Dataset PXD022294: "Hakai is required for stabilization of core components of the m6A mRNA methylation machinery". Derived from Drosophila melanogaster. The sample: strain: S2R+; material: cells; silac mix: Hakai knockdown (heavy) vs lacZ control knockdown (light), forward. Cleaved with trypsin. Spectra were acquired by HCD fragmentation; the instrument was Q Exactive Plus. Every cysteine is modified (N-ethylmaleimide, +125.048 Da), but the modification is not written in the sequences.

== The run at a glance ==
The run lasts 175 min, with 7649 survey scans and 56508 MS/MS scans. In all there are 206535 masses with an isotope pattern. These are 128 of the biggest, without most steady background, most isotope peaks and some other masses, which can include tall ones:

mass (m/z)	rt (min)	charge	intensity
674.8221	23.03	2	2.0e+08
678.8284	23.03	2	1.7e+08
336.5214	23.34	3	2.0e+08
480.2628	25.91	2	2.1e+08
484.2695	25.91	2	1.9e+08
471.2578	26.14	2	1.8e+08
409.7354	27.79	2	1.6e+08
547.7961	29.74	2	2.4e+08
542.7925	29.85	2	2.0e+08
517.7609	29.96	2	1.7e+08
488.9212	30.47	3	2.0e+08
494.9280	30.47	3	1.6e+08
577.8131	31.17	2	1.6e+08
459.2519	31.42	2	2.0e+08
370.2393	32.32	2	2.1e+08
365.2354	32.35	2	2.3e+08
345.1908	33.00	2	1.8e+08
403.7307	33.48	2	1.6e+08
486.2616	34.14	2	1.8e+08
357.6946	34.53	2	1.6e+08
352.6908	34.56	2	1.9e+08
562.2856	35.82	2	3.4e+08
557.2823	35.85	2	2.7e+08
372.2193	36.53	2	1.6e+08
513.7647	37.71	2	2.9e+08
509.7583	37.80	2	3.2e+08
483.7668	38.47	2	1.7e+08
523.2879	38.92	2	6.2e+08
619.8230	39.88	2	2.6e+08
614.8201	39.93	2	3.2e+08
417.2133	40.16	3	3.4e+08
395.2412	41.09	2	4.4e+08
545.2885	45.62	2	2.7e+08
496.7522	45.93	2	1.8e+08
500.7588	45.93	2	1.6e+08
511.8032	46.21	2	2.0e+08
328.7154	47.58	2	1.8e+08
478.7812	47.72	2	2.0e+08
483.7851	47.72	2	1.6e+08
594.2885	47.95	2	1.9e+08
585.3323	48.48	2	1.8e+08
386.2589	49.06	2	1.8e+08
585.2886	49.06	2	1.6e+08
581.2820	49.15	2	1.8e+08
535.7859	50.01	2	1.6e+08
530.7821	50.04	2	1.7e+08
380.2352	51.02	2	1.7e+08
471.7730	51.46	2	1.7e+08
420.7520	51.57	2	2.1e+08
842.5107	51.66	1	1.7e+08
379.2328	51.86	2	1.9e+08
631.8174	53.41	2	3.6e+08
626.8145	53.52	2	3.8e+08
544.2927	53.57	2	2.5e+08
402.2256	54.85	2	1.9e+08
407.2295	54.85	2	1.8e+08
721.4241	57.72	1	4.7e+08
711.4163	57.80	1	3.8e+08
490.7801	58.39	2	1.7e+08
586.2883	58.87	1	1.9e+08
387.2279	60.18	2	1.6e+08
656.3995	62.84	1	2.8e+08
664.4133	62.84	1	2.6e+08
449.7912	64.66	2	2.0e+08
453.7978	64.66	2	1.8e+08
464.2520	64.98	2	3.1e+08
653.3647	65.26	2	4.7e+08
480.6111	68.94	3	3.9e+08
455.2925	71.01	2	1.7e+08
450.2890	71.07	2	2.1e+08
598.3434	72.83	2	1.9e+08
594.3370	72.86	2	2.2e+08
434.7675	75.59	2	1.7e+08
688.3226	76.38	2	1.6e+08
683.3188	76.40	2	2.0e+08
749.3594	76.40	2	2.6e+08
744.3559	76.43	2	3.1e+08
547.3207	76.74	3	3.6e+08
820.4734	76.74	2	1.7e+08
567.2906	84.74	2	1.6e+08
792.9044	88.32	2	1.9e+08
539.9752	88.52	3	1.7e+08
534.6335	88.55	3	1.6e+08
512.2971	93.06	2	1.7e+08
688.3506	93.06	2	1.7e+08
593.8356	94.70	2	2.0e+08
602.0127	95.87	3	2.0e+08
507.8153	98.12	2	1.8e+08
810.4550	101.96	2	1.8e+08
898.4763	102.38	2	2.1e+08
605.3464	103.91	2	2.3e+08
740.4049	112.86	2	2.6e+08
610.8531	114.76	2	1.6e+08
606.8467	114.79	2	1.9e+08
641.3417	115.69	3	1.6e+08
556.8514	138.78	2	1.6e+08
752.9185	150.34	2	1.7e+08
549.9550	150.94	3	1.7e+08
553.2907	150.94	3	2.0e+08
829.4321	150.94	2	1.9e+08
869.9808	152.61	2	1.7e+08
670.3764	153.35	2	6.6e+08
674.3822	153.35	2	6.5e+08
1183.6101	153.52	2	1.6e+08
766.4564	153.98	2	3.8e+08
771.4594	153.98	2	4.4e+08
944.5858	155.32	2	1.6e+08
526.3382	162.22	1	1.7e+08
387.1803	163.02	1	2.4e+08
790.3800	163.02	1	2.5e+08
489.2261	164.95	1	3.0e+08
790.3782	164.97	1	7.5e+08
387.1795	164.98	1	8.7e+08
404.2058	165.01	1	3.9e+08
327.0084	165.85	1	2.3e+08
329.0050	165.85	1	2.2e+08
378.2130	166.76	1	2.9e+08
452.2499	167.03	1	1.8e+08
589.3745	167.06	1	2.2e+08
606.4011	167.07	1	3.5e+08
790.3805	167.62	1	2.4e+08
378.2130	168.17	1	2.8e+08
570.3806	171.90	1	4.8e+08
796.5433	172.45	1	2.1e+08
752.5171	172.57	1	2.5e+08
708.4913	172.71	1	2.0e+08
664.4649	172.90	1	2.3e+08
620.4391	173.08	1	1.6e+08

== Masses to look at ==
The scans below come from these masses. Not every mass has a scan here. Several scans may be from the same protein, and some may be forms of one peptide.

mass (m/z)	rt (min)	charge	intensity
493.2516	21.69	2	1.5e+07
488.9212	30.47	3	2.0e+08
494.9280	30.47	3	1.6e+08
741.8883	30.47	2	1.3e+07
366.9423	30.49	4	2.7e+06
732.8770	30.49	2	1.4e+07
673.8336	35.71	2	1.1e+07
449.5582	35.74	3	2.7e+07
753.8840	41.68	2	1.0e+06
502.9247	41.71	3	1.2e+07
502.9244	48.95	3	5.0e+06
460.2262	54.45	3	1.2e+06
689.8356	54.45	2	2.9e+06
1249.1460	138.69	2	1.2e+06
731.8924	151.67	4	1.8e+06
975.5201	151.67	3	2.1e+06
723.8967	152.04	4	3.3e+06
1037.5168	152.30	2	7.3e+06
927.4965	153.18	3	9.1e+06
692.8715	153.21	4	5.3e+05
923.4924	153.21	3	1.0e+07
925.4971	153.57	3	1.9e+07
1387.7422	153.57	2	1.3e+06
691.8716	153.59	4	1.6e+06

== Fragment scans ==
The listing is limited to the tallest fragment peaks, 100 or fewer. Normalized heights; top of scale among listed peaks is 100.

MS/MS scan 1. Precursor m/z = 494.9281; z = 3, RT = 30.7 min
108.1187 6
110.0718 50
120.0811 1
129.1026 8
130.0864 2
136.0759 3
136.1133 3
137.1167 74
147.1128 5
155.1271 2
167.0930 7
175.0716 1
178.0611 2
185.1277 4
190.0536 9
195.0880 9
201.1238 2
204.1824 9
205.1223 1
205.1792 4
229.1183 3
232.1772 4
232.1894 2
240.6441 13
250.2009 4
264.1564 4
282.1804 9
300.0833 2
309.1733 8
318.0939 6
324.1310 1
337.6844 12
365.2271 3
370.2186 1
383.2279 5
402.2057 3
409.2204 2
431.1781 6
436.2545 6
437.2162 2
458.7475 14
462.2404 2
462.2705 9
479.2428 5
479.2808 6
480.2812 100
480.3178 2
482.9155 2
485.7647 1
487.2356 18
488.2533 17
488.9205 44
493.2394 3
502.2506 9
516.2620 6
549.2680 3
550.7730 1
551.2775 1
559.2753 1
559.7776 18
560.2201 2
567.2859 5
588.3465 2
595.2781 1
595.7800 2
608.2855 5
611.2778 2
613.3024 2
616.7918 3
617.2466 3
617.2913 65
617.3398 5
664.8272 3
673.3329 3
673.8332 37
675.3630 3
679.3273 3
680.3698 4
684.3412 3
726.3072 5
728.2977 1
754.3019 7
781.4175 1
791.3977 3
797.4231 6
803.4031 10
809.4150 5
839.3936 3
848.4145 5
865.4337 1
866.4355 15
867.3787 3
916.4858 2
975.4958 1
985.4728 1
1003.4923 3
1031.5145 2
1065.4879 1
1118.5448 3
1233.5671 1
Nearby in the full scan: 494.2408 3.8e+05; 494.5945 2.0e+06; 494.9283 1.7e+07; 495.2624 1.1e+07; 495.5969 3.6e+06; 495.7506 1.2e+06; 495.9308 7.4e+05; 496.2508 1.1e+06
ID: K[Label:13C(6)15N(2)]IDSDLEGHPTPR[Label:13C(6)15N(4)]
Chance of being right: 0.99
From: transketolase (Tkt, Q9VHN7)
Matched peaks: y4 at 480.2812; y11++ at 617.2913; imm H at 110.0718; prec-H2O+++ at 488.9205; y12++ at 673.8332; y10++ at 559.7776; b8 at 866.4355; y8++ at 458.7475; y4++ at 240.6441; y6++ at 337.6844; y7 at 803.4031; y2 at 282.1804; y4-H2O at 462.2705; b9++ at 502.2506; GH internal at 195.0880; y5++ at 309.1733; GH-CO internal at 167.0930; DSD internal at 318.0939; IDSD internal at 431.1781; y9++ at 516.2620; y5 at 617.3398; y11-H2O++ at 608.2855; b5 at 567.2859; b7 at 809.4150; y3 at 383.2279; b2 at 250.2009; y1 at 185.1277; b6 at 680.3698; ID internal at 229.1183; y10 at 1118.5448; y7++ at 402.2057; b3 at 365.2271; b9 at 1003.4923; b7-H2O at 791.3977; y12-H2O++ at 664.8272; ID-CO internal at 201.1238; DSD-H2O internal at 300.0833; b2-H2O at 232.1894; y8 at 916.4858; LEGH internal at 437.2162; y9 at 1031.5145; b10++ iso1 at 551.2775; a7 at 781.4175; y11 at 1233.5671; EGH internal at 324.1310; a9 at 975.4958; b10++ at 550.7730

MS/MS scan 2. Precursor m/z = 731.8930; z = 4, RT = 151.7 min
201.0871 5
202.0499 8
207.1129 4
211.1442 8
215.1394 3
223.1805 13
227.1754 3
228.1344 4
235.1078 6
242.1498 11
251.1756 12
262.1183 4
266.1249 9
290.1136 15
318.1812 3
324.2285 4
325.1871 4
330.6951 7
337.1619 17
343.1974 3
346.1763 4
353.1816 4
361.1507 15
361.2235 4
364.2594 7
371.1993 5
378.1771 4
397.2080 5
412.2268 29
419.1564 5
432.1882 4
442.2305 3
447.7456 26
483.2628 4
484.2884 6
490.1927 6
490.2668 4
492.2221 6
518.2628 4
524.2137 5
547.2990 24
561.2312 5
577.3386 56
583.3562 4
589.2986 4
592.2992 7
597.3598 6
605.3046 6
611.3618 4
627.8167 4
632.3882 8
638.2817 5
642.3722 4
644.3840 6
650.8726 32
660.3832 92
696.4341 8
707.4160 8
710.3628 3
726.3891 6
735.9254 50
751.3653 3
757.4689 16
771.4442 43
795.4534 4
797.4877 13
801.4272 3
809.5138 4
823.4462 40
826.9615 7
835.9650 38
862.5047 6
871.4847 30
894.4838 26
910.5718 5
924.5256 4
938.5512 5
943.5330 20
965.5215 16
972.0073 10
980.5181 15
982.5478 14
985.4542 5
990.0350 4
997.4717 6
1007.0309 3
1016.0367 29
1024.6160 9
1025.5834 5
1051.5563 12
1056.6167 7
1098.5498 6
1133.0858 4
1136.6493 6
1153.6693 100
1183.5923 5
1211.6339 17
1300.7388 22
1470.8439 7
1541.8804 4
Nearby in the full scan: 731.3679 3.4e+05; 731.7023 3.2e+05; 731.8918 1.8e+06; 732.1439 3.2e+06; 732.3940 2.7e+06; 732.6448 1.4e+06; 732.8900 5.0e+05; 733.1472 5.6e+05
ID: GHAAPILYAAW[Dioxidation]AEAGLFPIADLNNLRK
Chance of being right: 0.90
From: transketolase (Tkt, Q9VHN7)
Matched peaks: y10 at 1153.6693; b7 at 660.3832; y10++ at 577.3386; y13++ at 735.9254; y14++ at 771.4442; b8 at 823.4462; y15++ at 835.9650; y11++ at 650.8726; y16++ at 871.4847; b8++ at 412.2268; y18++ at 1016.0367; b9++ at 447.7456; b9 at 894.4838; b6 at 547.2990; y11 at 1300.7388; y8 at 943.5330; b4 at 337.1619; y6 at 757.4689; b10 at 965.5215; y17++ at 980.5181; AAW[Dioxidation] internal at 361.1507; AW[Dioxidation] internal at 290.1136; y19++ at 1051.5563; AGL internal at 242.1498; y17-NH3++ at 972.0073; b3 at 266.1249; PI internal at 211.1442; y12++ at 707.4160; a7 at 632.3882; b11++ at 592.2992; y9 at 1056.6167; y13 at 1470.8439; b7++ at 330.6951; y15-H2O++ at 826.9615; YA internal at 235.1078; y10-NH3 at 1136.6493; y5 at 644.3840; AW[Dioxidation]AE internal at 490.1927; AE internal at 201.0871; b11 at 1183.5923; W[Dioxidation]AE internal at 419.1564; PIAD internal at 397.2080; YAAW[Dioxidation] internal at 524.2137; b10++ at 483.2628; y20++ at 1133.0858; a8 at 795.4534; b12++ at 627.8167; AW[Dioxidation]-CO internal at 262.1183; YA-CO internal at 207.1129; LN internal at 228.1344; PIL internal at 324.2285; b7-H2O at 642.3722; AAW[Dioxidation]A internal at 432.1882; y14 at 1541.8804; y18-H2O++ at 1007.0309; IL internal at 227.1754; GLF internal at 318.1812

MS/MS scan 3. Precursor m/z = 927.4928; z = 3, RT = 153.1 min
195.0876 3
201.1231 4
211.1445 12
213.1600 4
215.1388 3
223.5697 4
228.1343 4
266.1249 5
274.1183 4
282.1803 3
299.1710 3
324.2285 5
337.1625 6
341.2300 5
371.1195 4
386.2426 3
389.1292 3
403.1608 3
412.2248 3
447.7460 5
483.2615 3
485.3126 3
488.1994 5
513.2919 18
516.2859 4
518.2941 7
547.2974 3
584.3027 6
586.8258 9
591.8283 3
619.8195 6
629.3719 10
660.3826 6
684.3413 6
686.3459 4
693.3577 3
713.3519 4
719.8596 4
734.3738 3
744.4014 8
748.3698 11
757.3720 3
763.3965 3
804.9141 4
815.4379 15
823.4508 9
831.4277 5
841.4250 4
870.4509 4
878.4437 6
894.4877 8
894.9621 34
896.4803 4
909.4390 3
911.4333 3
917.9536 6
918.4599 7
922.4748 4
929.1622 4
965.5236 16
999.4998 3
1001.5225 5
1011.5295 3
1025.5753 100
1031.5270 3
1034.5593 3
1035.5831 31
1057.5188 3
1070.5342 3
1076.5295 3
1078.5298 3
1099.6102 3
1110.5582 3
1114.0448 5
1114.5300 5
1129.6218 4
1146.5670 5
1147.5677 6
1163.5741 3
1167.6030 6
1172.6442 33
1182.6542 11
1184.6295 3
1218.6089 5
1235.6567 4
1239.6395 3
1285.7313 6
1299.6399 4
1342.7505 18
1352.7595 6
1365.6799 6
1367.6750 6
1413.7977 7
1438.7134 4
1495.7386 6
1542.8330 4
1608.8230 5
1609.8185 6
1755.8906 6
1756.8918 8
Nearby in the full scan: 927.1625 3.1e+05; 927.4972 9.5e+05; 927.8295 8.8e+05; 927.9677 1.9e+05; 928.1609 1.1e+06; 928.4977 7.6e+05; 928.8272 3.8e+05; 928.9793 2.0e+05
Relative to scan 2, this peptide measures about 144.09 Da lighter. Recurring here: scan 2's b6, b7, b8, b8++, b9, b9++, b10 and b10++.
ID: GHAAPILYAAW[Oxidation]AEAGLFPIADLNNLR
Chance of being right: 0.90
From: transketolase (Tkt, Q9VHN7)
Matched peaks: y9 at 1025.5753; y10 at 1172.6442; y9++ at 513.2919; y12 at 1342.7505; b10 at 965.5236; y7 at 815.4379; PI internal at 211.1445; b15++ at 748.3698; y5 at 629.3719; y10++ at 586.8258; b8 at 823.4508; b9 at 894.4877; y6 at 744.4014; b17 iso1 at 1756.8918; y13 at 1413.7977; b12++ at 619.8195; b16 iso1 at 1609.8185; b17 at 1755.8906; b11++ at 584.3027; b7 at 660.3826; b11 at 1167.6030; b4 at 337.1625; b13++ at 684.3413; y11 at 1285.7313; b17++ at 878.4437; b15 at 1495.7386; b13 at 1367.6750; PIL internal at 324.2285; b16 at 1608.8230; b3 at 266.1249; b9++ at 447.7460; AW[Oxidation] internal at 274.1183; b16++ at 804.9141; b14 at 1438.7134; y14 at 1542.8330; LN internal at 228.1343; b14++ at 719.8596; y4 at 516.2859; b6 at 547.2974; b2 at 195.0876; y14-NH3++ at 763.3965; b8++ at 412.2248; b10++ at 483.2615; API internal at 282.1803; W[Oxidation]AE internal at 403.1608

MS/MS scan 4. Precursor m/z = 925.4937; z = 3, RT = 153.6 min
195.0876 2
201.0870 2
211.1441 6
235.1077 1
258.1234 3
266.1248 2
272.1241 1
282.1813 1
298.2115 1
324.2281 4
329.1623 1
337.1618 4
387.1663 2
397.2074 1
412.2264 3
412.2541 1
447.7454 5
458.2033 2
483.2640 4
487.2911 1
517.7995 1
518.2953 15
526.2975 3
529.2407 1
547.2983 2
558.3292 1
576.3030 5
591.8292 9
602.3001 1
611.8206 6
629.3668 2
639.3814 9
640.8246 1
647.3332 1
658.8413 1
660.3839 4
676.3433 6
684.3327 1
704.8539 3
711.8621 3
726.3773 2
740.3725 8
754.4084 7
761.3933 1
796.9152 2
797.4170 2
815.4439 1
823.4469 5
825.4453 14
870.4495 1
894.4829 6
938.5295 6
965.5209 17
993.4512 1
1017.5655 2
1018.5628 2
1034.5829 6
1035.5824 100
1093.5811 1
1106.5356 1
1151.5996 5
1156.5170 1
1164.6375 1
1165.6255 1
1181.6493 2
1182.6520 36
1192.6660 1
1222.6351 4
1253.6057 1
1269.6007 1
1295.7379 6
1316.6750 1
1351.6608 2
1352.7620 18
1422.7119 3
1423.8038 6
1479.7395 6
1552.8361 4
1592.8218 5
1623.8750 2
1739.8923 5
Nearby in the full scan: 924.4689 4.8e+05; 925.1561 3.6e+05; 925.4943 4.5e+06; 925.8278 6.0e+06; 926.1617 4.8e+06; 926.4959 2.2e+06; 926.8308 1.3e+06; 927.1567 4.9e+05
Against scan 3, this peptide measures about 6.00 Da lighter. Recurring here: that scan's b6, b7, b8, b8++, b9, b9++, b10 and b10++.
ID: GHAAPILYAAWAEAGLFPIADLNNLR[Label:13C(6)15N(4)]
Chance of being right: 0.99
From: transketolase (Tkt, Q9VHN7)
Matched peaks: y9 at 1035.5824; y10 at 1182.6520; y12 at 1352.7620; b10 at 965.5209; y9++ at 518.2953; y7 at 825.4453; y10++ at 591.8292; y5 at 639.3814; b15++ at 740.3725; y6 at 754.4084; y11 at 1295.7379; PI internal at 211.1441; b12++ at 611.8206; b9 at 894.4829; y8 at 938.5295; b15 at 1479.7395; b13++ at 676.3433; y13 at 1423.8038; b9++ at 447.7454; b11++ at 576.3030; b11 at 1151.5996; b8 at 823.4469; b17 at 1739.8923; b16 at 1592.8218; b12 at 1222.6351; b10++ at 483.2640; y14 at 1552.8361; b7 at 660.3839; b4 at 337.1618; PIL internal at 324.2281; b14++ at 711.8621; y4 at 526.2975; AW internal at 258.1234; b8++ at 412.2264; b14 at 1422.7119; y15 at 1623.8750; b3 at 266.1248; WAE internal at 387.1663; PILYAA internal at 629.3668; AE internal at 201.0870; y9-NH3 at 1018.5628; b6 at 547.2983; b16++ iso1 at 797.4170; b2 at 195.0876; y9-H2O at 1017.5655; b16++ at 796.9152; AWAE internal at 458.2033; PILYA internal at 558.3292; y3 at 412.2541; b17++ at 870.4495; y2 at 298.2115; AEA internal at 272.1241; API internal at 282.1813; PILY internal at 487.2911; y10-H2O at 1164.6375; PIAD internal at 397.2074; y10-NH3 at 1165.6255; YA internal at 235.1077; AAW internal at 329.1623

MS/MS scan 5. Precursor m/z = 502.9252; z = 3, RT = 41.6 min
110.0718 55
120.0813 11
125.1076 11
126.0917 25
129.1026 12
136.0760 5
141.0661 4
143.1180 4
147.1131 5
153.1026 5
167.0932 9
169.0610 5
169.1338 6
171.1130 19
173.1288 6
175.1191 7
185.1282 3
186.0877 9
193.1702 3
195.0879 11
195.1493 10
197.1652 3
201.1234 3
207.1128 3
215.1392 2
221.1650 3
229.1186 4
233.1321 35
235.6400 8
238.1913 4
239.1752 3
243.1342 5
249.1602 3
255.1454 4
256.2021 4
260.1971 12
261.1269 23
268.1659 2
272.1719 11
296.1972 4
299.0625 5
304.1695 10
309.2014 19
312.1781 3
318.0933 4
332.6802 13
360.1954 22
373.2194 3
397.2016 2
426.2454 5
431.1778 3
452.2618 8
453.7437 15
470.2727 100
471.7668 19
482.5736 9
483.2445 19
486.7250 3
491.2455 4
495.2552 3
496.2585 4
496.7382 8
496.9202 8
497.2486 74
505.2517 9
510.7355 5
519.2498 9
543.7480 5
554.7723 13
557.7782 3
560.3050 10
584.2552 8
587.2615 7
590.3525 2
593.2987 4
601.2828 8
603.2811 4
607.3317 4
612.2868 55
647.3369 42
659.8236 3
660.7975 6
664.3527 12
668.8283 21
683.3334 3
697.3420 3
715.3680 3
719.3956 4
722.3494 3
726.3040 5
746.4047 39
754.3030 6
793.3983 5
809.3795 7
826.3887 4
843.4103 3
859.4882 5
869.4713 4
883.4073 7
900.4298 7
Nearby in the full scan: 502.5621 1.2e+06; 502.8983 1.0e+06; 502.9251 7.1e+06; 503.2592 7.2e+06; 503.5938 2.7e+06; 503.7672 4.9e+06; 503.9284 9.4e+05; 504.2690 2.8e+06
ID: [Acetyl]-KIDSDLEGHPTPR
Chance of being right: 0.90
From: transketolase (Tkt, Q9VHN7)
Matched peaks: y4 at 470.2727; prec-NH3+++ at 497.2486; y11++ at 612.2868; imm H at 110.0718; y12++ at 668.8283; b1 at 171.1130; y8++ at 453.7437; y10++ at 554.7723; y6++ at 332.6802; y6 at 664.3527; GH internal at 195.0879; y2 at 272.1719; y5++ at 304.1695; GH-CO internal at 167.0932; b9++ at 519.2498; prec-H2O+++ at 496.9202; b5-NH3 at 584.2552; y4-H2O at 452.2618; y4++ at 235.6400; b5 at 601.2828; b8 at 900.4298; b8-NH3 at 883.4073; y1 at 175.1191; y7 at 793.3983; b9-NH3++ at 510.7355; LE internal at 243.1342; y11-H2O++ at 603.2811; b7-NH3 at 826.3887; y5 at 607.3317; ID internal at 229.1186; a2 at 256.2021; DSD internal at 318.0933; a1 at 143.1180; y2-NH3 at 255.1454; IDSD internal at 431.1778; ID-CO internal at 201.1234; b7 at 843.4103; b6-NH3 at 697.3420; y3 at 373.2194; y12-H2O++ at 659.8236; LE-CO internal at 215.1392; y7++ at 397.2016

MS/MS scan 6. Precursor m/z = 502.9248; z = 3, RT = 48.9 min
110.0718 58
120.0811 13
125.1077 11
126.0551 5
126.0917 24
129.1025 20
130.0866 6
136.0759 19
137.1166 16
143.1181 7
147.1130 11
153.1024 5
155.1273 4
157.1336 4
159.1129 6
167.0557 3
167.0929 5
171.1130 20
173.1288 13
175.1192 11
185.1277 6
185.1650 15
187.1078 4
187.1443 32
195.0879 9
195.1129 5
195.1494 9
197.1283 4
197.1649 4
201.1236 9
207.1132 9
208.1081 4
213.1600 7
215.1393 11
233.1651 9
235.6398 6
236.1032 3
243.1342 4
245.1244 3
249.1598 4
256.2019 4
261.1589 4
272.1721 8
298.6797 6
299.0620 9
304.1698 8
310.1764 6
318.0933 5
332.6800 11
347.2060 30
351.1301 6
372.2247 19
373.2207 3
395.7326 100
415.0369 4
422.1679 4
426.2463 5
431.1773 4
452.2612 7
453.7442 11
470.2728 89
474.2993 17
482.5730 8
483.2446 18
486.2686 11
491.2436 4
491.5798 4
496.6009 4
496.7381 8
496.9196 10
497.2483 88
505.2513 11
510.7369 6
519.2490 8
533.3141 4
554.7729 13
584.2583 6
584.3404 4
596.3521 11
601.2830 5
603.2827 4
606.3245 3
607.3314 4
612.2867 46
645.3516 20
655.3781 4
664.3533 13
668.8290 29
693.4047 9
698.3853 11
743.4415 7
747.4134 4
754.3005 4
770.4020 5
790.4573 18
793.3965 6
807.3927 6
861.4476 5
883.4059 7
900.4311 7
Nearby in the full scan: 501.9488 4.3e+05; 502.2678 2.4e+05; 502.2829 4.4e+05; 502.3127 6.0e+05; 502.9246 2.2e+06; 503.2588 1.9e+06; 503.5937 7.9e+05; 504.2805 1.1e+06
The same precursor as scan 5, but 7 min later. Shared peaks include that scan's y5++, y6, y6++, y7, y8++, y10++, y11++ and y12++.
ID: [Acetyl]-KIDSDLEGHPTPR
Chance of being right: 0.90
From: transketolase (Tkt, Q9VHN7)
Matched peaks: y4 at 470.2728; prec-NH3+++ at 497.2483; imm H at 110.0718; y11++ at 612.2867; y12++ at 668.8290; b1 at 171.1130; y10++ at 554.7729; y6 at 664.3533; y1 at 175.1192; y6++ at 332.6800; LE-CO internal at 215.1393; y8++ at 453.7442; prec-H2O+++ at 496.9196; GH internal at 195.0879; b9++ at 519.2490; y5++ at 304.1698; y2 at 272.1721; a1 at 143.1181; b8 at 900.4311; y4-H2O at 452.2612; b8-NH3 at 883.4059; b9-NH3++ at 510.7369; y4++ at 235.6398; y7 at 793.3965; b5-NH3 at 584.2583; GH-CO internal at 167.0929; b5 at 601.2830; DSD internal at 318.0933; y5 at 607.3314; LE internal at 243.1342; a2 at 256.2019; y11-H2O++ at 603.2827; IDSD internal at 431.1773; y3 at 373.2207

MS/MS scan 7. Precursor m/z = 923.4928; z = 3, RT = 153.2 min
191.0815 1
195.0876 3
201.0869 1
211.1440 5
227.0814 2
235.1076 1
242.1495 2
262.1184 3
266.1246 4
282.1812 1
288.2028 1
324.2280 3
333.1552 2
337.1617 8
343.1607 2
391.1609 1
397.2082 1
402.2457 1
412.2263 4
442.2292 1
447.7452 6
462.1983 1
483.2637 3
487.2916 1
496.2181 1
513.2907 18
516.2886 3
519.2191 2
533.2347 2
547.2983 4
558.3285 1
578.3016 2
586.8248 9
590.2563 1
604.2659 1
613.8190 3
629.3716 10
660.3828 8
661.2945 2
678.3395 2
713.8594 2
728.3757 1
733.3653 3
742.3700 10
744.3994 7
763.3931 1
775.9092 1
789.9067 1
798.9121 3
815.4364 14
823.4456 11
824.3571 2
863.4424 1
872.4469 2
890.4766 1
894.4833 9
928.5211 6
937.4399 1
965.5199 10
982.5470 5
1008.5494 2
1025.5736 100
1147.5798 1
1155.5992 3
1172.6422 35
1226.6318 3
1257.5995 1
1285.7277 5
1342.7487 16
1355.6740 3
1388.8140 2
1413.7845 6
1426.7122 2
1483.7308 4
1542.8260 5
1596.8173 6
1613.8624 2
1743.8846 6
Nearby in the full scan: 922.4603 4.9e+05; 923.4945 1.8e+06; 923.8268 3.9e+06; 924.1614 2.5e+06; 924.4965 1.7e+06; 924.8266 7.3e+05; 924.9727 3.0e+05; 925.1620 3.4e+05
Relative to scan 4, the neutral mass is about 6.00 Da lighter. Recurring here: that scan's b6, b7, b8, b8++, b9, b9++, b10 and b10++.
ID: GHAAPILYAAW[Trp->Kynurenin]AEAGLFPIADLNNLR
Chance of being right: 0.90
From: transketolase (Tkt, Q9VHN7)
Matched peaks: y9 at 1025.5736; y10 at 1172.6422; y9++ at 513.2907; y12 at 1342.7487; y7 at 815.4364; b8 at 823.4456; b15++ at 742.3700; b10 at 965.5199; y5 at 629.3716; y10++ at 586.8248; b9 at 894.4833; b7 at 660.3828; b4 at 337.1617; y6 at 744.3994; b9++ at 447.7452; b17 at 1743.8846; y13 at 1413.7845; b16 at 1596.8173; y8 at 928.5211; y11 at 1285.7277; PI internal at 211.1440; y14 at 1542.8260; b3 at 266.1246; b15 at 1483.7308; b6 at 547.2983; b8++ at 412.2263; AW[Trp->Kynurenin] internal at 262.1184; y4 at 516.2886; b11 at 1155.5992; b16++ at 798.9121; b10++ at 483.2637; b12 at 1226.6318; b13 at 1355.6740; PIL internal at 324.2280; b2 at 195.0876; b12++ at 613.8190; b15-H2O++ at 733.3653; b14 at 1426.7122; b13++ at 678.3395; y9-NH3 at 1008.5494; b14++ at 713.8594; b17++ at 872.4469; y15 at 1613.8624; b11++ at 578.3016; AGL internal at 242.1495; AAW[Trp->Kynurenin] internal at 333.1552; DLN internal at 343.1607; API internal at 282.1812; PIAD internal at 397.2082; PILYA internal at 558.3285; AE internal at 201.0869; y2 at 288.2028; b16-H2O++ at 789.9067; b17-H2O++ at 863.4424; y3 at 402.2457; AW[Trp->Kynurenin]AE internal at 462.1983; YA internal at 235.1076; W[Trp->Kynurenin]AE internal at 391.1609; PILY internal at 487.2916; YAAW[Trp->Kynurenin] internal at 496.2181

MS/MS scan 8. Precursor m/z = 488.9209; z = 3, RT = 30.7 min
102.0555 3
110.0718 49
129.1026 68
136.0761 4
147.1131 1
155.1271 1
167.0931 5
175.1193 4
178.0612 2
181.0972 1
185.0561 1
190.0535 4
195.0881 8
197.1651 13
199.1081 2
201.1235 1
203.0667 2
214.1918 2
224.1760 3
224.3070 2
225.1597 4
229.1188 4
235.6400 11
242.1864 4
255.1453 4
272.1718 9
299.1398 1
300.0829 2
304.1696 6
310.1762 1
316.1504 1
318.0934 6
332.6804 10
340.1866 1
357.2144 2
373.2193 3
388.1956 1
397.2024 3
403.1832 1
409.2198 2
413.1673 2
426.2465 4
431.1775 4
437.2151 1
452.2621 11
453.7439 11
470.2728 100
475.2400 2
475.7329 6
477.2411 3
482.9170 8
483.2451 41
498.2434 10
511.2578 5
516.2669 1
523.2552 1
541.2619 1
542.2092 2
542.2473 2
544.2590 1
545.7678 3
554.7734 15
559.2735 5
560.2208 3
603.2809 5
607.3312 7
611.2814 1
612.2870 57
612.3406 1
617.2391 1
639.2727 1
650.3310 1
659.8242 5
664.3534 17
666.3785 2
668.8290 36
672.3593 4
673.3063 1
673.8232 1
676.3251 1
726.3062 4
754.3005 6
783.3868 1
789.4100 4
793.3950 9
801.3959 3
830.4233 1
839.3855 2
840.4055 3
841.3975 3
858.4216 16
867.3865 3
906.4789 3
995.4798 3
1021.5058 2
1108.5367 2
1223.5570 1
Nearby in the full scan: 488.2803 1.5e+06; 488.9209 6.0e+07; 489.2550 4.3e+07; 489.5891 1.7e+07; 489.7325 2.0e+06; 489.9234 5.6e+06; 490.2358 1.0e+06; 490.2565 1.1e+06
Compared with scan 6, this peptide measures about 42.01 Da lighter. Recurring here: that scan's y5++, y6, y6++, y7, y8++, y10++, y11++ and y12++. Moved by the same mass, divided by the ion's charge: that scan's b5 to 559.2735, b8 to 858.4216, b9++ to 498.2434.
ID: KIDSDLEGHPTPR
Chance of being right: 0.99
From: transketolase (Tkt, Q9VHN7)
Matched peaks: y4 at 470.2728; y11++ at 612.2870; imm H at 110.0718; prec-NH3+++ at 483.2451; y12++ at 668.8290; y6 at 664.3534; b8 at 858.4216; y10++ at 554.7734; y4++ at 235.6400; y8++ at 453.7439; y4-H2O at 452.2621; b9++ at 498.2434; y6++ at 332.6804; y7 at 793.3950; y2 at 272.1718; GH internal at 195.0881; prec-H2O+++ at 482.9170; y5 at 607.3312; DSD internal at 318.0934; y5++ at 304.1696; y11-H2O++ at 603.2809; b5 at 559.2735; GH-CO internal at 167.0931; y9++ at 511.2578; y12-H2O++ at 659.8242; IDSD internal at 431.1775; ID internal at 229.1188; y2-NH3 at 255.1453; y1 at 175.1193; b2 at 242.1864; b6 at 672.3593; b2-NH3 at 225.1597; y10-H2O++ at 545.7678; b7 at 801.3959; y7++ at 397.2024; b8-NH3 at 841.3975; y3 at 373.2193; y8 at 906.4789; b9 at 995.4798; b2-H2O at 224.1760; imm E at 102.0555; b8-H2O at 840.4055; a2 at 214.1918; b3 at 357.2144; PT internal at 199.1081; DSD-H2O internal at 300.0829; DS internal at 203.0667; b5-NH3 at 542.2473; y10 at 1108.5367; y9 at 1021.5058; b7-H2O at 783.3868; LEGH internal at 437.2151; y11 at 1223.5570; ID-CO internal at 201.1235; y7-H2O++ at 388.1956; a8 at 830.4233; IDS internal at 316.1504; b3-NH3 at 340.1866; DS-H2O internal at 185.0561; b5-H2O at 541.2619; PT-H2O internal at 181.0972

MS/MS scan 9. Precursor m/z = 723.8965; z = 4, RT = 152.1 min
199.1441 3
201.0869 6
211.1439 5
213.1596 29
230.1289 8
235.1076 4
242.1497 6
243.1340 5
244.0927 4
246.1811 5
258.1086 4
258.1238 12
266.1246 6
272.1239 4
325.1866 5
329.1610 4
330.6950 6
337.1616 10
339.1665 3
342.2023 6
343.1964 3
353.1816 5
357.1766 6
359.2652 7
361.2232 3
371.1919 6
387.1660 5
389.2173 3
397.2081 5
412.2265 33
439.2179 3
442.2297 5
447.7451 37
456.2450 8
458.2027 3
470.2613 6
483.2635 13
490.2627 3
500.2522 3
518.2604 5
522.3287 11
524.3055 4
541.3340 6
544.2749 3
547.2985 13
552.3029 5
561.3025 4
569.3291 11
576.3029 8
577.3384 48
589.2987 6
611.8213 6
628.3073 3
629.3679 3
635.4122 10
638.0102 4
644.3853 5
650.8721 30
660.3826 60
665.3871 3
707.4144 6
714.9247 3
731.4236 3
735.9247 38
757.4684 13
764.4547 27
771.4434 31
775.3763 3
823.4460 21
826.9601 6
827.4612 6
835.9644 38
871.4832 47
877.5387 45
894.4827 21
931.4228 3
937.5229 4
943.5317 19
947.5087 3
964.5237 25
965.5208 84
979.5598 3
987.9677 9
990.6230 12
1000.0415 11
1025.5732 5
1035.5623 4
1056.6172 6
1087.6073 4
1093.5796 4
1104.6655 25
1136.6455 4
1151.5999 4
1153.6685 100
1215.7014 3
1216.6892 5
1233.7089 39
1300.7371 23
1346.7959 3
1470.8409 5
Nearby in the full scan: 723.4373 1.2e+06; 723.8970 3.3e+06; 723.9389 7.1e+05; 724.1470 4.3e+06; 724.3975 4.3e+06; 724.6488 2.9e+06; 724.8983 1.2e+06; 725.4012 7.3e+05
Relative to scan 2, the neutral mass is about 31.99 Da lighter. Recurring here: that scan's y11, y11++, y12++, y13, y13++, y14++, y15++ and y16++. Shifted by that mass, divided by the ion's charge: scan 2's b11 to 1151.5999, b11++ to 576.3029, b12++ to 611.8213, y17++ to 964.5237, y18++ to 1000.0415.
ID: GHAAPILYAAWAEAGLFPIADLNNLRK
Chance of being right: 0.99
From: transketolase (Tkt, Q9VHN7)
Matched peaks: y10 at 1153.6685; b10 at 965.5208; b7 at 660.3826; y10++ at 577.3384; y16++ at 871.4832; y13++ at 735.9247; y15++ at 835.9644; b9++ at 447.7451; b8++ at 412.2265; y14++ at 771.4434; y11++ at 650.8721; y17++ at 964.5237; y11 at 1300.7371; b8 at 823.4460; b9 at 894.4827; y8 at 943.5317; b6 at 547.2985; y6 at 757.4684; b10++ at 483.2635; AW internal at 258.1238; y18++ at 1000.0415; b4 at 337.1616; b11++ at 576.3029; AW-CO internal at 230.1289; y15-H2O++ iso1 at 827.4612; AGL internal at 242.1497; b7++ at 330.6950; y9 at 1056.6172; EAGL internal at 371.1919; y15-H2O++ at 826.9601; b3 at 266.1246; y12++ at 707.4144; b12++ at 611.8213; AE internal at 201.0869; WAE internal at 387.1660; y13 at 1470.8409; PI internal at 211.1439; y5 at 644.3853; PIAD internal at 397.2081; YA internal at 235.1076; b11 at 1151.5999; y19++ at 1035.5623; EAG internal at 258.1086; y10-NH3 at 1136.6455; a10 at 937.5229; AAW internal at 329.1610; AEA internal at 272.1239; AWAE internal at 458.2027; AGLF internal at 389.2173; PILYAA internal at 629.3679; b10-H2O at 947.5087

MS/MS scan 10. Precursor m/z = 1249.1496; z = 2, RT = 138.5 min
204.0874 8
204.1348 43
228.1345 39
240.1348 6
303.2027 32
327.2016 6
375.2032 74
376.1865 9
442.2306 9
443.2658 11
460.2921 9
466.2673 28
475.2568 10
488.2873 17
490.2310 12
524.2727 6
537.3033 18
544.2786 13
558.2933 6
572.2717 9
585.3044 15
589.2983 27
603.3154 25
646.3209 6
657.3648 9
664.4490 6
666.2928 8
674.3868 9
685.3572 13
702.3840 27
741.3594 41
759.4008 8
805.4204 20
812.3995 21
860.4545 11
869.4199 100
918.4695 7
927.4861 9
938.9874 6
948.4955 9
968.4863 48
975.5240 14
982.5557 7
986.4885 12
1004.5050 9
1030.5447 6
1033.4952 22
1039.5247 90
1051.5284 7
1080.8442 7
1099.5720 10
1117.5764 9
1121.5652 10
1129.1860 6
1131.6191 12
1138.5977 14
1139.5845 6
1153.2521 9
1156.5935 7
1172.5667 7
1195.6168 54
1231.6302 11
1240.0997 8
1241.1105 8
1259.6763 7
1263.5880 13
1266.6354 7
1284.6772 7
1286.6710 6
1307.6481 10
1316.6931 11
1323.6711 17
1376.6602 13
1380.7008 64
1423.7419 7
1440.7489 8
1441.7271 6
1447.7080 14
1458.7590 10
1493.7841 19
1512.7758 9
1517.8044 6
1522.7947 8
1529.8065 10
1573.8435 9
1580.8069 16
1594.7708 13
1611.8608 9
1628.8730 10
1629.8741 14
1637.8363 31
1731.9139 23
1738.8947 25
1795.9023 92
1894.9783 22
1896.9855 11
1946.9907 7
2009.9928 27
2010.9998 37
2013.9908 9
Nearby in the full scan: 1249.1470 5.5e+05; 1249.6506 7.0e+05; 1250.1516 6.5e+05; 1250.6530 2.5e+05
ID: LNFIDVGTGSLGQGVAVGAGM[Oxidation]AYVGK
Chance of being right: 0.99
From: transketolase (Tkt, Q9VHN7)
Matched peaks: y9 at 869.4199; y20 at 1795.9023; y11 at 1039.5247; b3 at 375.2032; y15 at 1380.7008; y13 at 1195.6168; y10 at 968.4863; y2 at 204.1348; y7 at 741.3594; b2 at 228.1345; y22 iso1 at 2010.9998; y3 at 303.2027; y18 at 1637.8363; y4 at 466.2673; b6 at 702.3840; y22 at 2009.9928; y19 at 1738.8947; b5 at 603.3154; y20-CH4SO at 1731.9139; y21 at 1894.9783; y8 at 812.3995; y9-CH4SO at 805.4204; y16 at 1493.7841; y5 at 537.3033; b4 at 488.2873; y14 at 1323.6711; y17 at 1580.8069; b5-H2O at 585.3044; y11-CH4SO at 975.5240; y12 at 1138.5977; b17 iso1 at 1629.8741; b6-NH3 at 685.3572; NFID internal at 490.2310; y13-CH4SO at 1131.6191; b10-H2O at 986.4885; y15-CH4SO at 1316.6931; b8 at 860.4545; b21-CH4SO at 1896.9855; y12-NH3 at 1121.5652; b15 at 1458.7590; b16 at 1529.8065; b17 at 1628.8730; FIDV internal at 475.2568; b11-H2O at 1099.5720; a4 at 460.2921; FID internal at 376.1865; b22-H2O at 2013.9908; a6 at 674.3868; y18-CH4SO at 1573.8435; b16-NH3 at 1512.7758; b10 at 1004.5050; b7 at 759.4008; b15-H2O at 1440.7489; b12-H2O at 1156.5935; y14-CH4SO at 1259.6763; y21-H2O++ at 938.9874; b15-NH3 at 1441.7271; GVAV internal at 327.2016

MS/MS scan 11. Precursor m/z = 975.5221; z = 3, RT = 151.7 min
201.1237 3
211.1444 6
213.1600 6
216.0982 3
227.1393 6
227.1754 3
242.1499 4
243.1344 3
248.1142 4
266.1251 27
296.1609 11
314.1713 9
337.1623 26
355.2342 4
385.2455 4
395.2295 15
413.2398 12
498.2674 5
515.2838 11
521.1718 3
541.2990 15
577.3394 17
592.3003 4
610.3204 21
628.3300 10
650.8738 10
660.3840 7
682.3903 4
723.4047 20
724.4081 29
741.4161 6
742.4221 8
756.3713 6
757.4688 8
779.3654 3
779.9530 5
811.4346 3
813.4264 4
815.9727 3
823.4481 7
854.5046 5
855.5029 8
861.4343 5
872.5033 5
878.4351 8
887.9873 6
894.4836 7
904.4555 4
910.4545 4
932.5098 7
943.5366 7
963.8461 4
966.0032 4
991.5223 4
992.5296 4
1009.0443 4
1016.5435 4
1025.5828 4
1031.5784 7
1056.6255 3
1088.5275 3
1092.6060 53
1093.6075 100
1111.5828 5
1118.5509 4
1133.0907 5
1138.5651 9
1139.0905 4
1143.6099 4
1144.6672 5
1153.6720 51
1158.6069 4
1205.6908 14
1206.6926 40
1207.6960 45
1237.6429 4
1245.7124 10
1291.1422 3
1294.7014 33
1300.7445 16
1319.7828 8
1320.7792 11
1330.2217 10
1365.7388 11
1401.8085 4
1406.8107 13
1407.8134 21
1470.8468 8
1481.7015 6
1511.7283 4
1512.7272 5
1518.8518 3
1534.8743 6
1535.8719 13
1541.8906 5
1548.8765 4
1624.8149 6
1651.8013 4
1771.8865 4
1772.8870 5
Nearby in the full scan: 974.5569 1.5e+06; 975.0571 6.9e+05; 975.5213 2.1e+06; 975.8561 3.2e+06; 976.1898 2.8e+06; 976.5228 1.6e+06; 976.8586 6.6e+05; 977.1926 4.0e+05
Same neutral mass as scan 2, at another charge and at about the same time. Shared peaks include that scan's y9, y10, y10++, y11, y11++, y13, y14 and y20++.
ID: GHAAPILYAAW[Dioxidation]AEAGLFPIADLNNLRK
Chance of being right: 0.85
Other contenders: something else 0.15
From: transketolase (Tkt, Q9VHN7)
Matched peaks: y10 at 1153.6720; y23++ at 1294.7014; b3 at 266.1251; b4 at 337.1623; y10++ at 577.3394; y11 at 1300.7445; IADL internal at 413.2398; y25++ at 1365.7388; y11++ at 650.8738; y24++ at 1330.2217; y6 at 757.4688; y13 at 1470.8468; b8 at 823.4481; y8 at 943.5366; b9 at 894.4836; b7 at 660.3840; b15++ at 756.3713; b16 at 1624.8149; b17 iso1 at 1772.8870; y14 at 1541.8906; y20++ at 1133.0907; b15 iso1 at 1512.7272; y7 at 872.5033; b11++ at 592.3003; b3-H2O at 248.1142; b15 at 1511.7283; AGL internal at 242.1499; b17 at 1771.8865; b19++ at 991.5223; y9 at 1056.6255

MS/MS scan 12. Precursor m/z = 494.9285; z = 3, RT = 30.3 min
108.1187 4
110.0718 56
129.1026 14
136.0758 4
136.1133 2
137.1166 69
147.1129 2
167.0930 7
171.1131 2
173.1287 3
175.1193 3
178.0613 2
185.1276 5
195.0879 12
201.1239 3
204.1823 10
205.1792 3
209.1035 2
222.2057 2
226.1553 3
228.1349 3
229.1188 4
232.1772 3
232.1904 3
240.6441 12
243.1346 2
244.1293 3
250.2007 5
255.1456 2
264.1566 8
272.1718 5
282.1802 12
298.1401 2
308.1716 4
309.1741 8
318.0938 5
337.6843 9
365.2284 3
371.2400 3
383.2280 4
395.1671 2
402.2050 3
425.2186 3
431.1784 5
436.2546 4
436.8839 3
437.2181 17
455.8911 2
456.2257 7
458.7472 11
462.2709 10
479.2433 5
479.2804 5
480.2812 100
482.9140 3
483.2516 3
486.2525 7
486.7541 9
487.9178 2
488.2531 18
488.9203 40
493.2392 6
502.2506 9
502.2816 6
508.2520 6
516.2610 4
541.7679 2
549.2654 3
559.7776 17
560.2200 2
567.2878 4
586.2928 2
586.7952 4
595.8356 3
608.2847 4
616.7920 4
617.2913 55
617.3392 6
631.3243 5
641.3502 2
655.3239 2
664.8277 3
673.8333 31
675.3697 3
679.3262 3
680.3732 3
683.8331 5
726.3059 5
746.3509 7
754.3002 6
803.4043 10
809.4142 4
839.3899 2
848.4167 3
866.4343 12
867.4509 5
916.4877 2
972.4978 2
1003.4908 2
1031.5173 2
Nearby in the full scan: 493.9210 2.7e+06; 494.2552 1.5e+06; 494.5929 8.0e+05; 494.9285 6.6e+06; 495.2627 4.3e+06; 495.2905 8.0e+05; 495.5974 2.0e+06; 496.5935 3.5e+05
Same precursor as scan 1 and at about the same time. Recurring here: scan 1's y7++, y8, y8++, y9, y9++, y10++, y11++ and y12++.
ID: K[Label:13C(6)15N(2)]IDSDLEGHPTPR[Label:13C(6)15N(4)]
Chance of being right: 0.99
From: transketolase (Tkt, Q9VHN7)
Matched peaks: y4 at 480.2812; imm H at 110.0718; y11++ at 617.2913; prec-H2O+++ at 488.9203; y12++ at 673.8333; y10++ at 559.7776; LEGH internal at 437.2181; b8 at 866.4343; GH internal at 195.0879; y4++ at 240.6441; y2 at 282.1802; y8++ at 458.7472; y4-H2O at 462.2709; y7 at 803.4043; b9++ at 502.2506; y6++ at 337.6843; y5++ at 309.1741; GH-CO internal at 167.0930; y5 at 617.3392; y1 at 185.1276; IDSD internal at 431.1784; DSD internal at 318.0938; b2 at 250.2007; b5 at 567.2878; y11-H2O++ at 608.2847; y3 at 383.2280; b7 at 809.4142; y9++ at 516.2610; ID internal at 229.1188; b8-H2O at 848.4167; b6 at 680.3732; b3 at 365.2284; y7++ at 402.2050; y12-H2O++ at 664.8277; b2-H2O at 232.1904; ID-CO internal at 201.1239; y8 at 916.4877; b10-H2O++ at 541.7679; b9 at 1003.4908; a2 at 222.2057; LE internal at 243.1346; y9 at 1031.5173

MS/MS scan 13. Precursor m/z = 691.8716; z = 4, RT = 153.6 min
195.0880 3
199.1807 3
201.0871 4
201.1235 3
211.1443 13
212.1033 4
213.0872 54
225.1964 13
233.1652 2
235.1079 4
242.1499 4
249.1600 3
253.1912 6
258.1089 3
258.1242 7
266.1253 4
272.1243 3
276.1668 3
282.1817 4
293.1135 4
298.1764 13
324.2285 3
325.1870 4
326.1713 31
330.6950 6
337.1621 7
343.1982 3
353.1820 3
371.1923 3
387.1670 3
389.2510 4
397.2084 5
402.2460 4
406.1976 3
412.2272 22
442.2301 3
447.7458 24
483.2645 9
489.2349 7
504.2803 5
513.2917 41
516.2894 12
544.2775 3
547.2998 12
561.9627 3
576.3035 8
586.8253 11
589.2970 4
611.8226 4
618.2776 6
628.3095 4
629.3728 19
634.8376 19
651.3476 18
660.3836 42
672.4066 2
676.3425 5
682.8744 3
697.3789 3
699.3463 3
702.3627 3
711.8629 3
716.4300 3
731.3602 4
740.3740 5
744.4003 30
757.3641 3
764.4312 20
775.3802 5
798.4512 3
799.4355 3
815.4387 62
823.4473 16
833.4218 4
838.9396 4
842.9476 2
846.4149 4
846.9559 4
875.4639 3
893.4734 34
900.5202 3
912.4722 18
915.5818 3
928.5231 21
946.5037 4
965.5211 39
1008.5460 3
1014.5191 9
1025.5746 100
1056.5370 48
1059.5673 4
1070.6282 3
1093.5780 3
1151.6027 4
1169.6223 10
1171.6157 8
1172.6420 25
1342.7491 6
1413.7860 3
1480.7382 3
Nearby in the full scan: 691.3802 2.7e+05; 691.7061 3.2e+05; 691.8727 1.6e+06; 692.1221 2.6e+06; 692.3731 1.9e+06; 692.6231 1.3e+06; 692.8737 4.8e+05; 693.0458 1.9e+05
Against scan 7, this peptide measures about 4.00 Da lighter. Recurring here: that scan's y7, y8, y9, y9++, y10, y10++, y12 and y13. Moved by the same mass, divided by the ion's charge: scan 7's b11 to 1151.6027, b11++ to 576.3035, b12++ to 611.8226, b13++ to 676.3425, b14++ to 711.8629.
ID: GHAAPILYAAWAEAGLFPIADLNNLR
Chance of being right: 0.99
From: transketolase (Tkt, Q9VHN7)
Matched peaks: y9 at 1025.5746; y7 at 815.4387; b7 at 660.3836; y9++ at 513.2917; b10 at 965.5211; y6 at 744.4003; y10 at 1172.6420; b9++ at 447.7458; b8++ at 412.2272; y8 at 928.5231; y5 at 629.3728; b8 at 823.4473; PI internal at 211.1443; y4 at 516.2894; b6 at 547.2998; y10++ at 586.8253; b10++ at 483.2645; b11++ at 576.3035; b4 at 337.1621; AW internal at 258.1242; y12 at 1342.7491; b7++ at 330.6950; PIAD internal at 397.2084; b15++ at 740.3740; b13++ at 676.3425; y9-H2O++ at 504.2803; b12++ at 611.8226; AGL internal at 242.1499; AE internal at 201.0871; YA internal at 235.1079; API internal at 282.1817; b3 at 266.1253; b11 at 1151.6027; y3 at 402.2460; b2 at 195.0880; WAE internal at 387.1670; EAGL internal at 371.1923; y13 at 1413.7860; y9-NH3 at 1008.5460; b14++ at 711.8629; PIL internal at 324.2285; EAG internal at 258.1089; AEA internal at 272.1243

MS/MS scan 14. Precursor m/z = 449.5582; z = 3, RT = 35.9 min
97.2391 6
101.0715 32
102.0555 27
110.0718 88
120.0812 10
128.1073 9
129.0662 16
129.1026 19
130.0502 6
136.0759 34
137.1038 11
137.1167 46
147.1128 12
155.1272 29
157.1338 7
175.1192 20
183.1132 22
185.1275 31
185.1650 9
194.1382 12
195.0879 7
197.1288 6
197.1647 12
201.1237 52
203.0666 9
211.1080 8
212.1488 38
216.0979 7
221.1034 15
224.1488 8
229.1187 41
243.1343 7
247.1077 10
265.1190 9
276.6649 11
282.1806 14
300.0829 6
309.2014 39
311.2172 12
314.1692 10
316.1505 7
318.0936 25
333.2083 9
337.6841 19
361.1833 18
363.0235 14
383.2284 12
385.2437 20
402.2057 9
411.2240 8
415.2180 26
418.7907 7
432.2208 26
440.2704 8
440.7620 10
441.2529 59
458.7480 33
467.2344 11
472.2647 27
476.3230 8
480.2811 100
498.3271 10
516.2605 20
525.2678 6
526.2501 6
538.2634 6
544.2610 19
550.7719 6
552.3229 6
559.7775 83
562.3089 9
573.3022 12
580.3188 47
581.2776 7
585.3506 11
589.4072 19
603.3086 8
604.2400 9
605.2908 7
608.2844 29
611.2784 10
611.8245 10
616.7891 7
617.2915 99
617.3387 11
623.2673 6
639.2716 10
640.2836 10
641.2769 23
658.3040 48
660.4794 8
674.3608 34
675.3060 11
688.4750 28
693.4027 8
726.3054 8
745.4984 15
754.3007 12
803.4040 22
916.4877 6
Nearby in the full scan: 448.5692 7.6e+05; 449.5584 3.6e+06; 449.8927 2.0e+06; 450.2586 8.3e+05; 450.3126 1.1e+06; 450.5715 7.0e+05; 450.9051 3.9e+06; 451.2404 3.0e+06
Compared with scan 1, the neutral mass is about 136.11 Da lighter. Shared peaks include that scan's y6++, y7, y7++, y8, y8++, y9++, y10++ and y11++. Moved by the same mass: scan 1's b3 to 229.1187 (b2 here), b6 to 544.2610 (b5 here).
ID: IDSDLEGHPTPR[Label:13C(6)15N(4)]
Chance of being right: 0.99
From: transketolase (Tkt, Q9VHN7)
Matched peaks: y4 at 480.2811; y11++ at 617.2915; imm H at 110.0718; y10++ at 559.7775; a2 at 201.1237; b2 at 229.1187; y6 at 674.3608; y8++ at 458.7480; y1 at 185.1275; y11-H2O++ at 608.2844; imm E at 102.0555; DSD internal at 318.0936; y3-H2O++ at 183.1132; y7 at 803.4040; y9++ at 516.2605; b5 at 544.2610; y6++ at 337.6841; y2 at 282.1806; y3 at 383.2284; y5 at 617.3387; y7++ at 402.2057; DS internal at 203.0666; b2-H2O at 211.1080; GH internal at 195.0879; b3 at 316.1505; LE internal at 243.1343; y8 at 916.4877; DSD-H2O internal at 300.0829; y10-H2O++ at 550.7719; b5-H2O at 526.2501

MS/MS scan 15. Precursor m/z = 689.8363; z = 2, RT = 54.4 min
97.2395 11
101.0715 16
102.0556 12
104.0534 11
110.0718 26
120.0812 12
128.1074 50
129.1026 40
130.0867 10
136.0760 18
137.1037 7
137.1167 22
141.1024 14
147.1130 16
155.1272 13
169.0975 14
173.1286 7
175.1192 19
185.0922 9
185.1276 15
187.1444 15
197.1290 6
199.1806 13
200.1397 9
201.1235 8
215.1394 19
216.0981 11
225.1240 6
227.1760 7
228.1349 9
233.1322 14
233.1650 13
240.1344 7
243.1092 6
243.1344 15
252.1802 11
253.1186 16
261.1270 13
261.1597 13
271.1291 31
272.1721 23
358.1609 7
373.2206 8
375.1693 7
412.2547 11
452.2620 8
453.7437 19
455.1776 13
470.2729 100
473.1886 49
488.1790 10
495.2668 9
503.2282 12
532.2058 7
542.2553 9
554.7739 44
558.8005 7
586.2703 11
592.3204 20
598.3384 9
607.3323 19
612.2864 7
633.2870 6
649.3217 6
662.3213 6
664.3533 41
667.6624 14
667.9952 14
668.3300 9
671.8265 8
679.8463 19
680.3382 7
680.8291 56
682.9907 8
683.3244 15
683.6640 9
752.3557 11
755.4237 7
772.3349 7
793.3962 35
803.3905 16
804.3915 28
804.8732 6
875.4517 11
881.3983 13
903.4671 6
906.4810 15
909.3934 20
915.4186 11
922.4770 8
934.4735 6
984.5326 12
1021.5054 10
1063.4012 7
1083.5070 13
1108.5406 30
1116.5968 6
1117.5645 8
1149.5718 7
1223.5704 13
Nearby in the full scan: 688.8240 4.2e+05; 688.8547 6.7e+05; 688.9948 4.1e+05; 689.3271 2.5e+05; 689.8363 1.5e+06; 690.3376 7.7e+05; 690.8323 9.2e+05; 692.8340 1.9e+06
Compared with scan 6, this peptide measures about 128.09 Da lighter. Recurring here: that scan's y3, y4, y5, y6, y7, y8++, y10++ and y11++. Moved by the same mass: scan 6's b5 to 473.1886 (b4 here), b8 to 772.3349 (b7 here).
ID: [Acetyl]-IDSDLEGHPTPR
Chance of being right: 0.90
From: transketolase (Tkt, Q9VHN7)
Matched peaks: y4 at 470.2729; prec-H2O++ at 680.8291; a1 at 128.1074; b4 at 473.1886; y10++ at 554.7739; y6 at 664.3533; y7 at 793.3962; b2 at 271.1291; y10 at 1108.5406; imm H at 110.0718; y2 at 272.1721; b8 at 909.3934; y8++ at 453.7437; y1 at 175.1192; y5 at 607.3323; b2-H2O at 253.1186; a2 at 243.1344; y8 at 906.4810; b4-H2O at 455.1776; y11 at 1223.5704; a8 at 881.3983; imm E at 102.0556; b5 at 586.2703; y9 at 1021.5054; y3 at 373.2206; y4-H2O at 452.2620; y11++ at 612.2864; b3 at 358.1609; b7 at 772.3349

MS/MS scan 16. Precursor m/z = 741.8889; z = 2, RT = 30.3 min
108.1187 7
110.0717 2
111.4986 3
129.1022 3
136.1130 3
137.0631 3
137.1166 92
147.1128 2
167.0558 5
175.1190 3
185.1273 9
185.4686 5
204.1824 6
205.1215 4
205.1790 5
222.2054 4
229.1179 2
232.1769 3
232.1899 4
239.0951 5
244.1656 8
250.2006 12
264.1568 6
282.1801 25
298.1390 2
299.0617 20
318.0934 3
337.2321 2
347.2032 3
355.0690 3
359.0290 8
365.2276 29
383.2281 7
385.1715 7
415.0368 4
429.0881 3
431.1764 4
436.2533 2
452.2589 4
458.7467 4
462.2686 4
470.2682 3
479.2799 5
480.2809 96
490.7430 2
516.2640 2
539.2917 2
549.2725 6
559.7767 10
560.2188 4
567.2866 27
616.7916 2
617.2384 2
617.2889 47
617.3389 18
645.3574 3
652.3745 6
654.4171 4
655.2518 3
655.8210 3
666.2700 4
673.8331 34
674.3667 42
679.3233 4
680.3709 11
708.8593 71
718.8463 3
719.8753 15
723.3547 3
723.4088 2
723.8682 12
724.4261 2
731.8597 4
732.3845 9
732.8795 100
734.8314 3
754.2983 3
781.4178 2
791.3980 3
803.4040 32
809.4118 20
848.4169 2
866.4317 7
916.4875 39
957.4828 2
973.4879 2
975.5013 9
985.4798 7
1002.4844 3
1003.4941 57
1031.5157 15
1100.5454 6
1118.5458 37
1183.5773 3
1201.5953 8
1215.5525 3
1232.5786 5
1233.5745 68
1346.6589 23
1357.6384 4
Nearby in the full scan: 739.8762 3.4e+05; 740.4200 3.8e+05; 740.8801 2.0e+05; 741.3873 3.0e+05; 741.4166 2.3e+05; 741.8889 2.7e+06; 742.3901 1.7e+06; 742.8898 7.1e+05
Same neutral mass as scan 12, in a different charge state and at about the same time. The peaks in common include scan 12's y7, y8, y8++, y9, y9++, y10++, y11++ and y12++.
ID: K[Label:13C(6)15N(2)]IDSDLEGHPTPR[Label:13C(6)15N(4)]
Chance of being right: 0.99
From: transketolase (Tkt, Q9VHN7)
Matched peaks: prec-H2O++ at 732.8795; y4 at 480.2809; y11 at 1233.5745; b9 at 1003.4941; y11++ at 617.2889; y6 at 674.3667; y8 at 916.4875; y10 at 1118.5458; y12++ at 673.8331; y7 at 803.4040; b3 at 365.2276; b5 at 567.2866; y2 at 282.1801; y12 at 1346.6589; b7 at 809.4118; y5 at 617.3389; y9 at 1031.5157; b2 at 250.2006; b6 at 680.3709; y10++ at 559.7767; y1 at 185.1273; a9 at 975.5013; b11 at 1201.5953; b8 at 866.4317; y3 at 383.2281; b9-H2O at 985.4798; b5-H2O at 549.2725; b10 at 1100.5454; a6 at 652.3745; b4 at 452.2589; y4-H2O at 462.2686; IDSD internal at 431.1764; y8++ at 458.7467; b2-H2O at 232.1899; a2 at 222.2054; y11-H2O at 1215.5525; b7-H2O at 791.3980; b11-H2O at 1183.5773; DSD internal at 318.0934; imm H at 110.0717; b8-H2O at 848.4169; ID internal at 229.1179; a7 at 781.4178; a3 at 337.2321; a5 at 539.2917; y9++ at 516.2640

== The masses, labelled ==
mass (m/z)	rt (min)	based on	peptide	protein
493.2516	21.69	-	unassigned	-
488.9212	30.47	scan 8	KIDSDLEGHPTPR	Tkt
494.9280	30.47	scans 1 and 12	K[Label:13C(6)15N(2)]IDSDLEGHPTPR[Label:13C(6)15N(4)]	Tkt
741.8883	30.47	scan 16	K[Label:13C(6)15N(2)]IDSDLEGHPTPR[Label:13C(6)15N(4)]	Tkt
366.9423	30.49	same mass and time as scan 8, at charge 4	KIDSDLEGHPTPR	Tkt
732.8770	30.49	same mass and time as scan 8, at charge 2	KIDSDLEGHPTPR	Tkt
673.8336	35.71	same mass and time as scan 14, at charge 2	IDSDLEGHPTPR[Label:13C(6)15N(4)]	Tkt
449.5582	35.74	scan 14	IDSDLEGHPTPR[Label:13C(6)15N(4)]	Tkt
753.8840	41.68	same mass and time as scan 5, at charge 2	[Acetyl]-KIDSDLEGHPTPR	Tkt
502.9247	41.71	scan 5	[Acetyl]-KIDSDLEGHPTPR	Tkt
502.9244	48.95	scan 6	[Acetyl]-KIDSDLEGHPTPR	Tkt
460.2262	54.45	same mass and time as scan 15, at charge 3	[Acetyl]-IDSDLEGHPTPR	Tkt
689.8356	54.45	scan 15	[Acetyl]-IDSDLEGHPTPR	Tkt
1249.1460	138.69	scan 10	LNFIDVGTGSLGQGVAVGAGM[Oxidation]AYVGK	Tkt
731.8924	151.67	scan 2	GHAAPILYAAW[Dioxidation]AEAGLFPIADLNNLRK	Tkt
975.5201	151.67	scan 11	GHAAPILYAAW[Dioxidation]AEAGLFPIADLNNLRK	Tkt
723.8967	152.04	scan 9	GHAAPILYAAWAEAGLFPIADLNNLRK	Tkt
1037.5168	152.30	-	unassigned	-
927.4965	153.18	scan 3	GHAAPILYAAW[Oxidation]AEAGLFPIADLNNLR	Tkt
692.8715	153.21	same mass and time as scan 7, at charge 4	GHAAPILYAAW[Trp->Kynurenin]AEAGLFPIADLNNLR	Tkt
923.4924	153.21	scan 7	GHAAPILYAAW[Trp->Kynurenin]AEAGLFPIADLNNLR	Tkt
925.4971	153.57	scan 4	GHAAPILYAAWAEAGLFPIADLNNLR[Label:13C(6)15N(4)]	Tkt
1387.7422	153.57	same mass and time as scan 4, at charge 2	GHAAPILYAAWAEAGLFPIADLNNLR[Label:13C(6)15N(4)]	Tkt
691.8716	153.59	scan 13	GHAAPILYAAWAEAGLFPIADLNNLR	Tkt

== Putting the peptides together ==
- Scans 1, 2, 3, 4, 5, 6, 7, 8, 9, 10, 11, 12, 13, 14, 15 and 16: 5 peptides of transketolase (Tkt, Q9VHN7). These scans cover residues 75-139 of its 626 residues.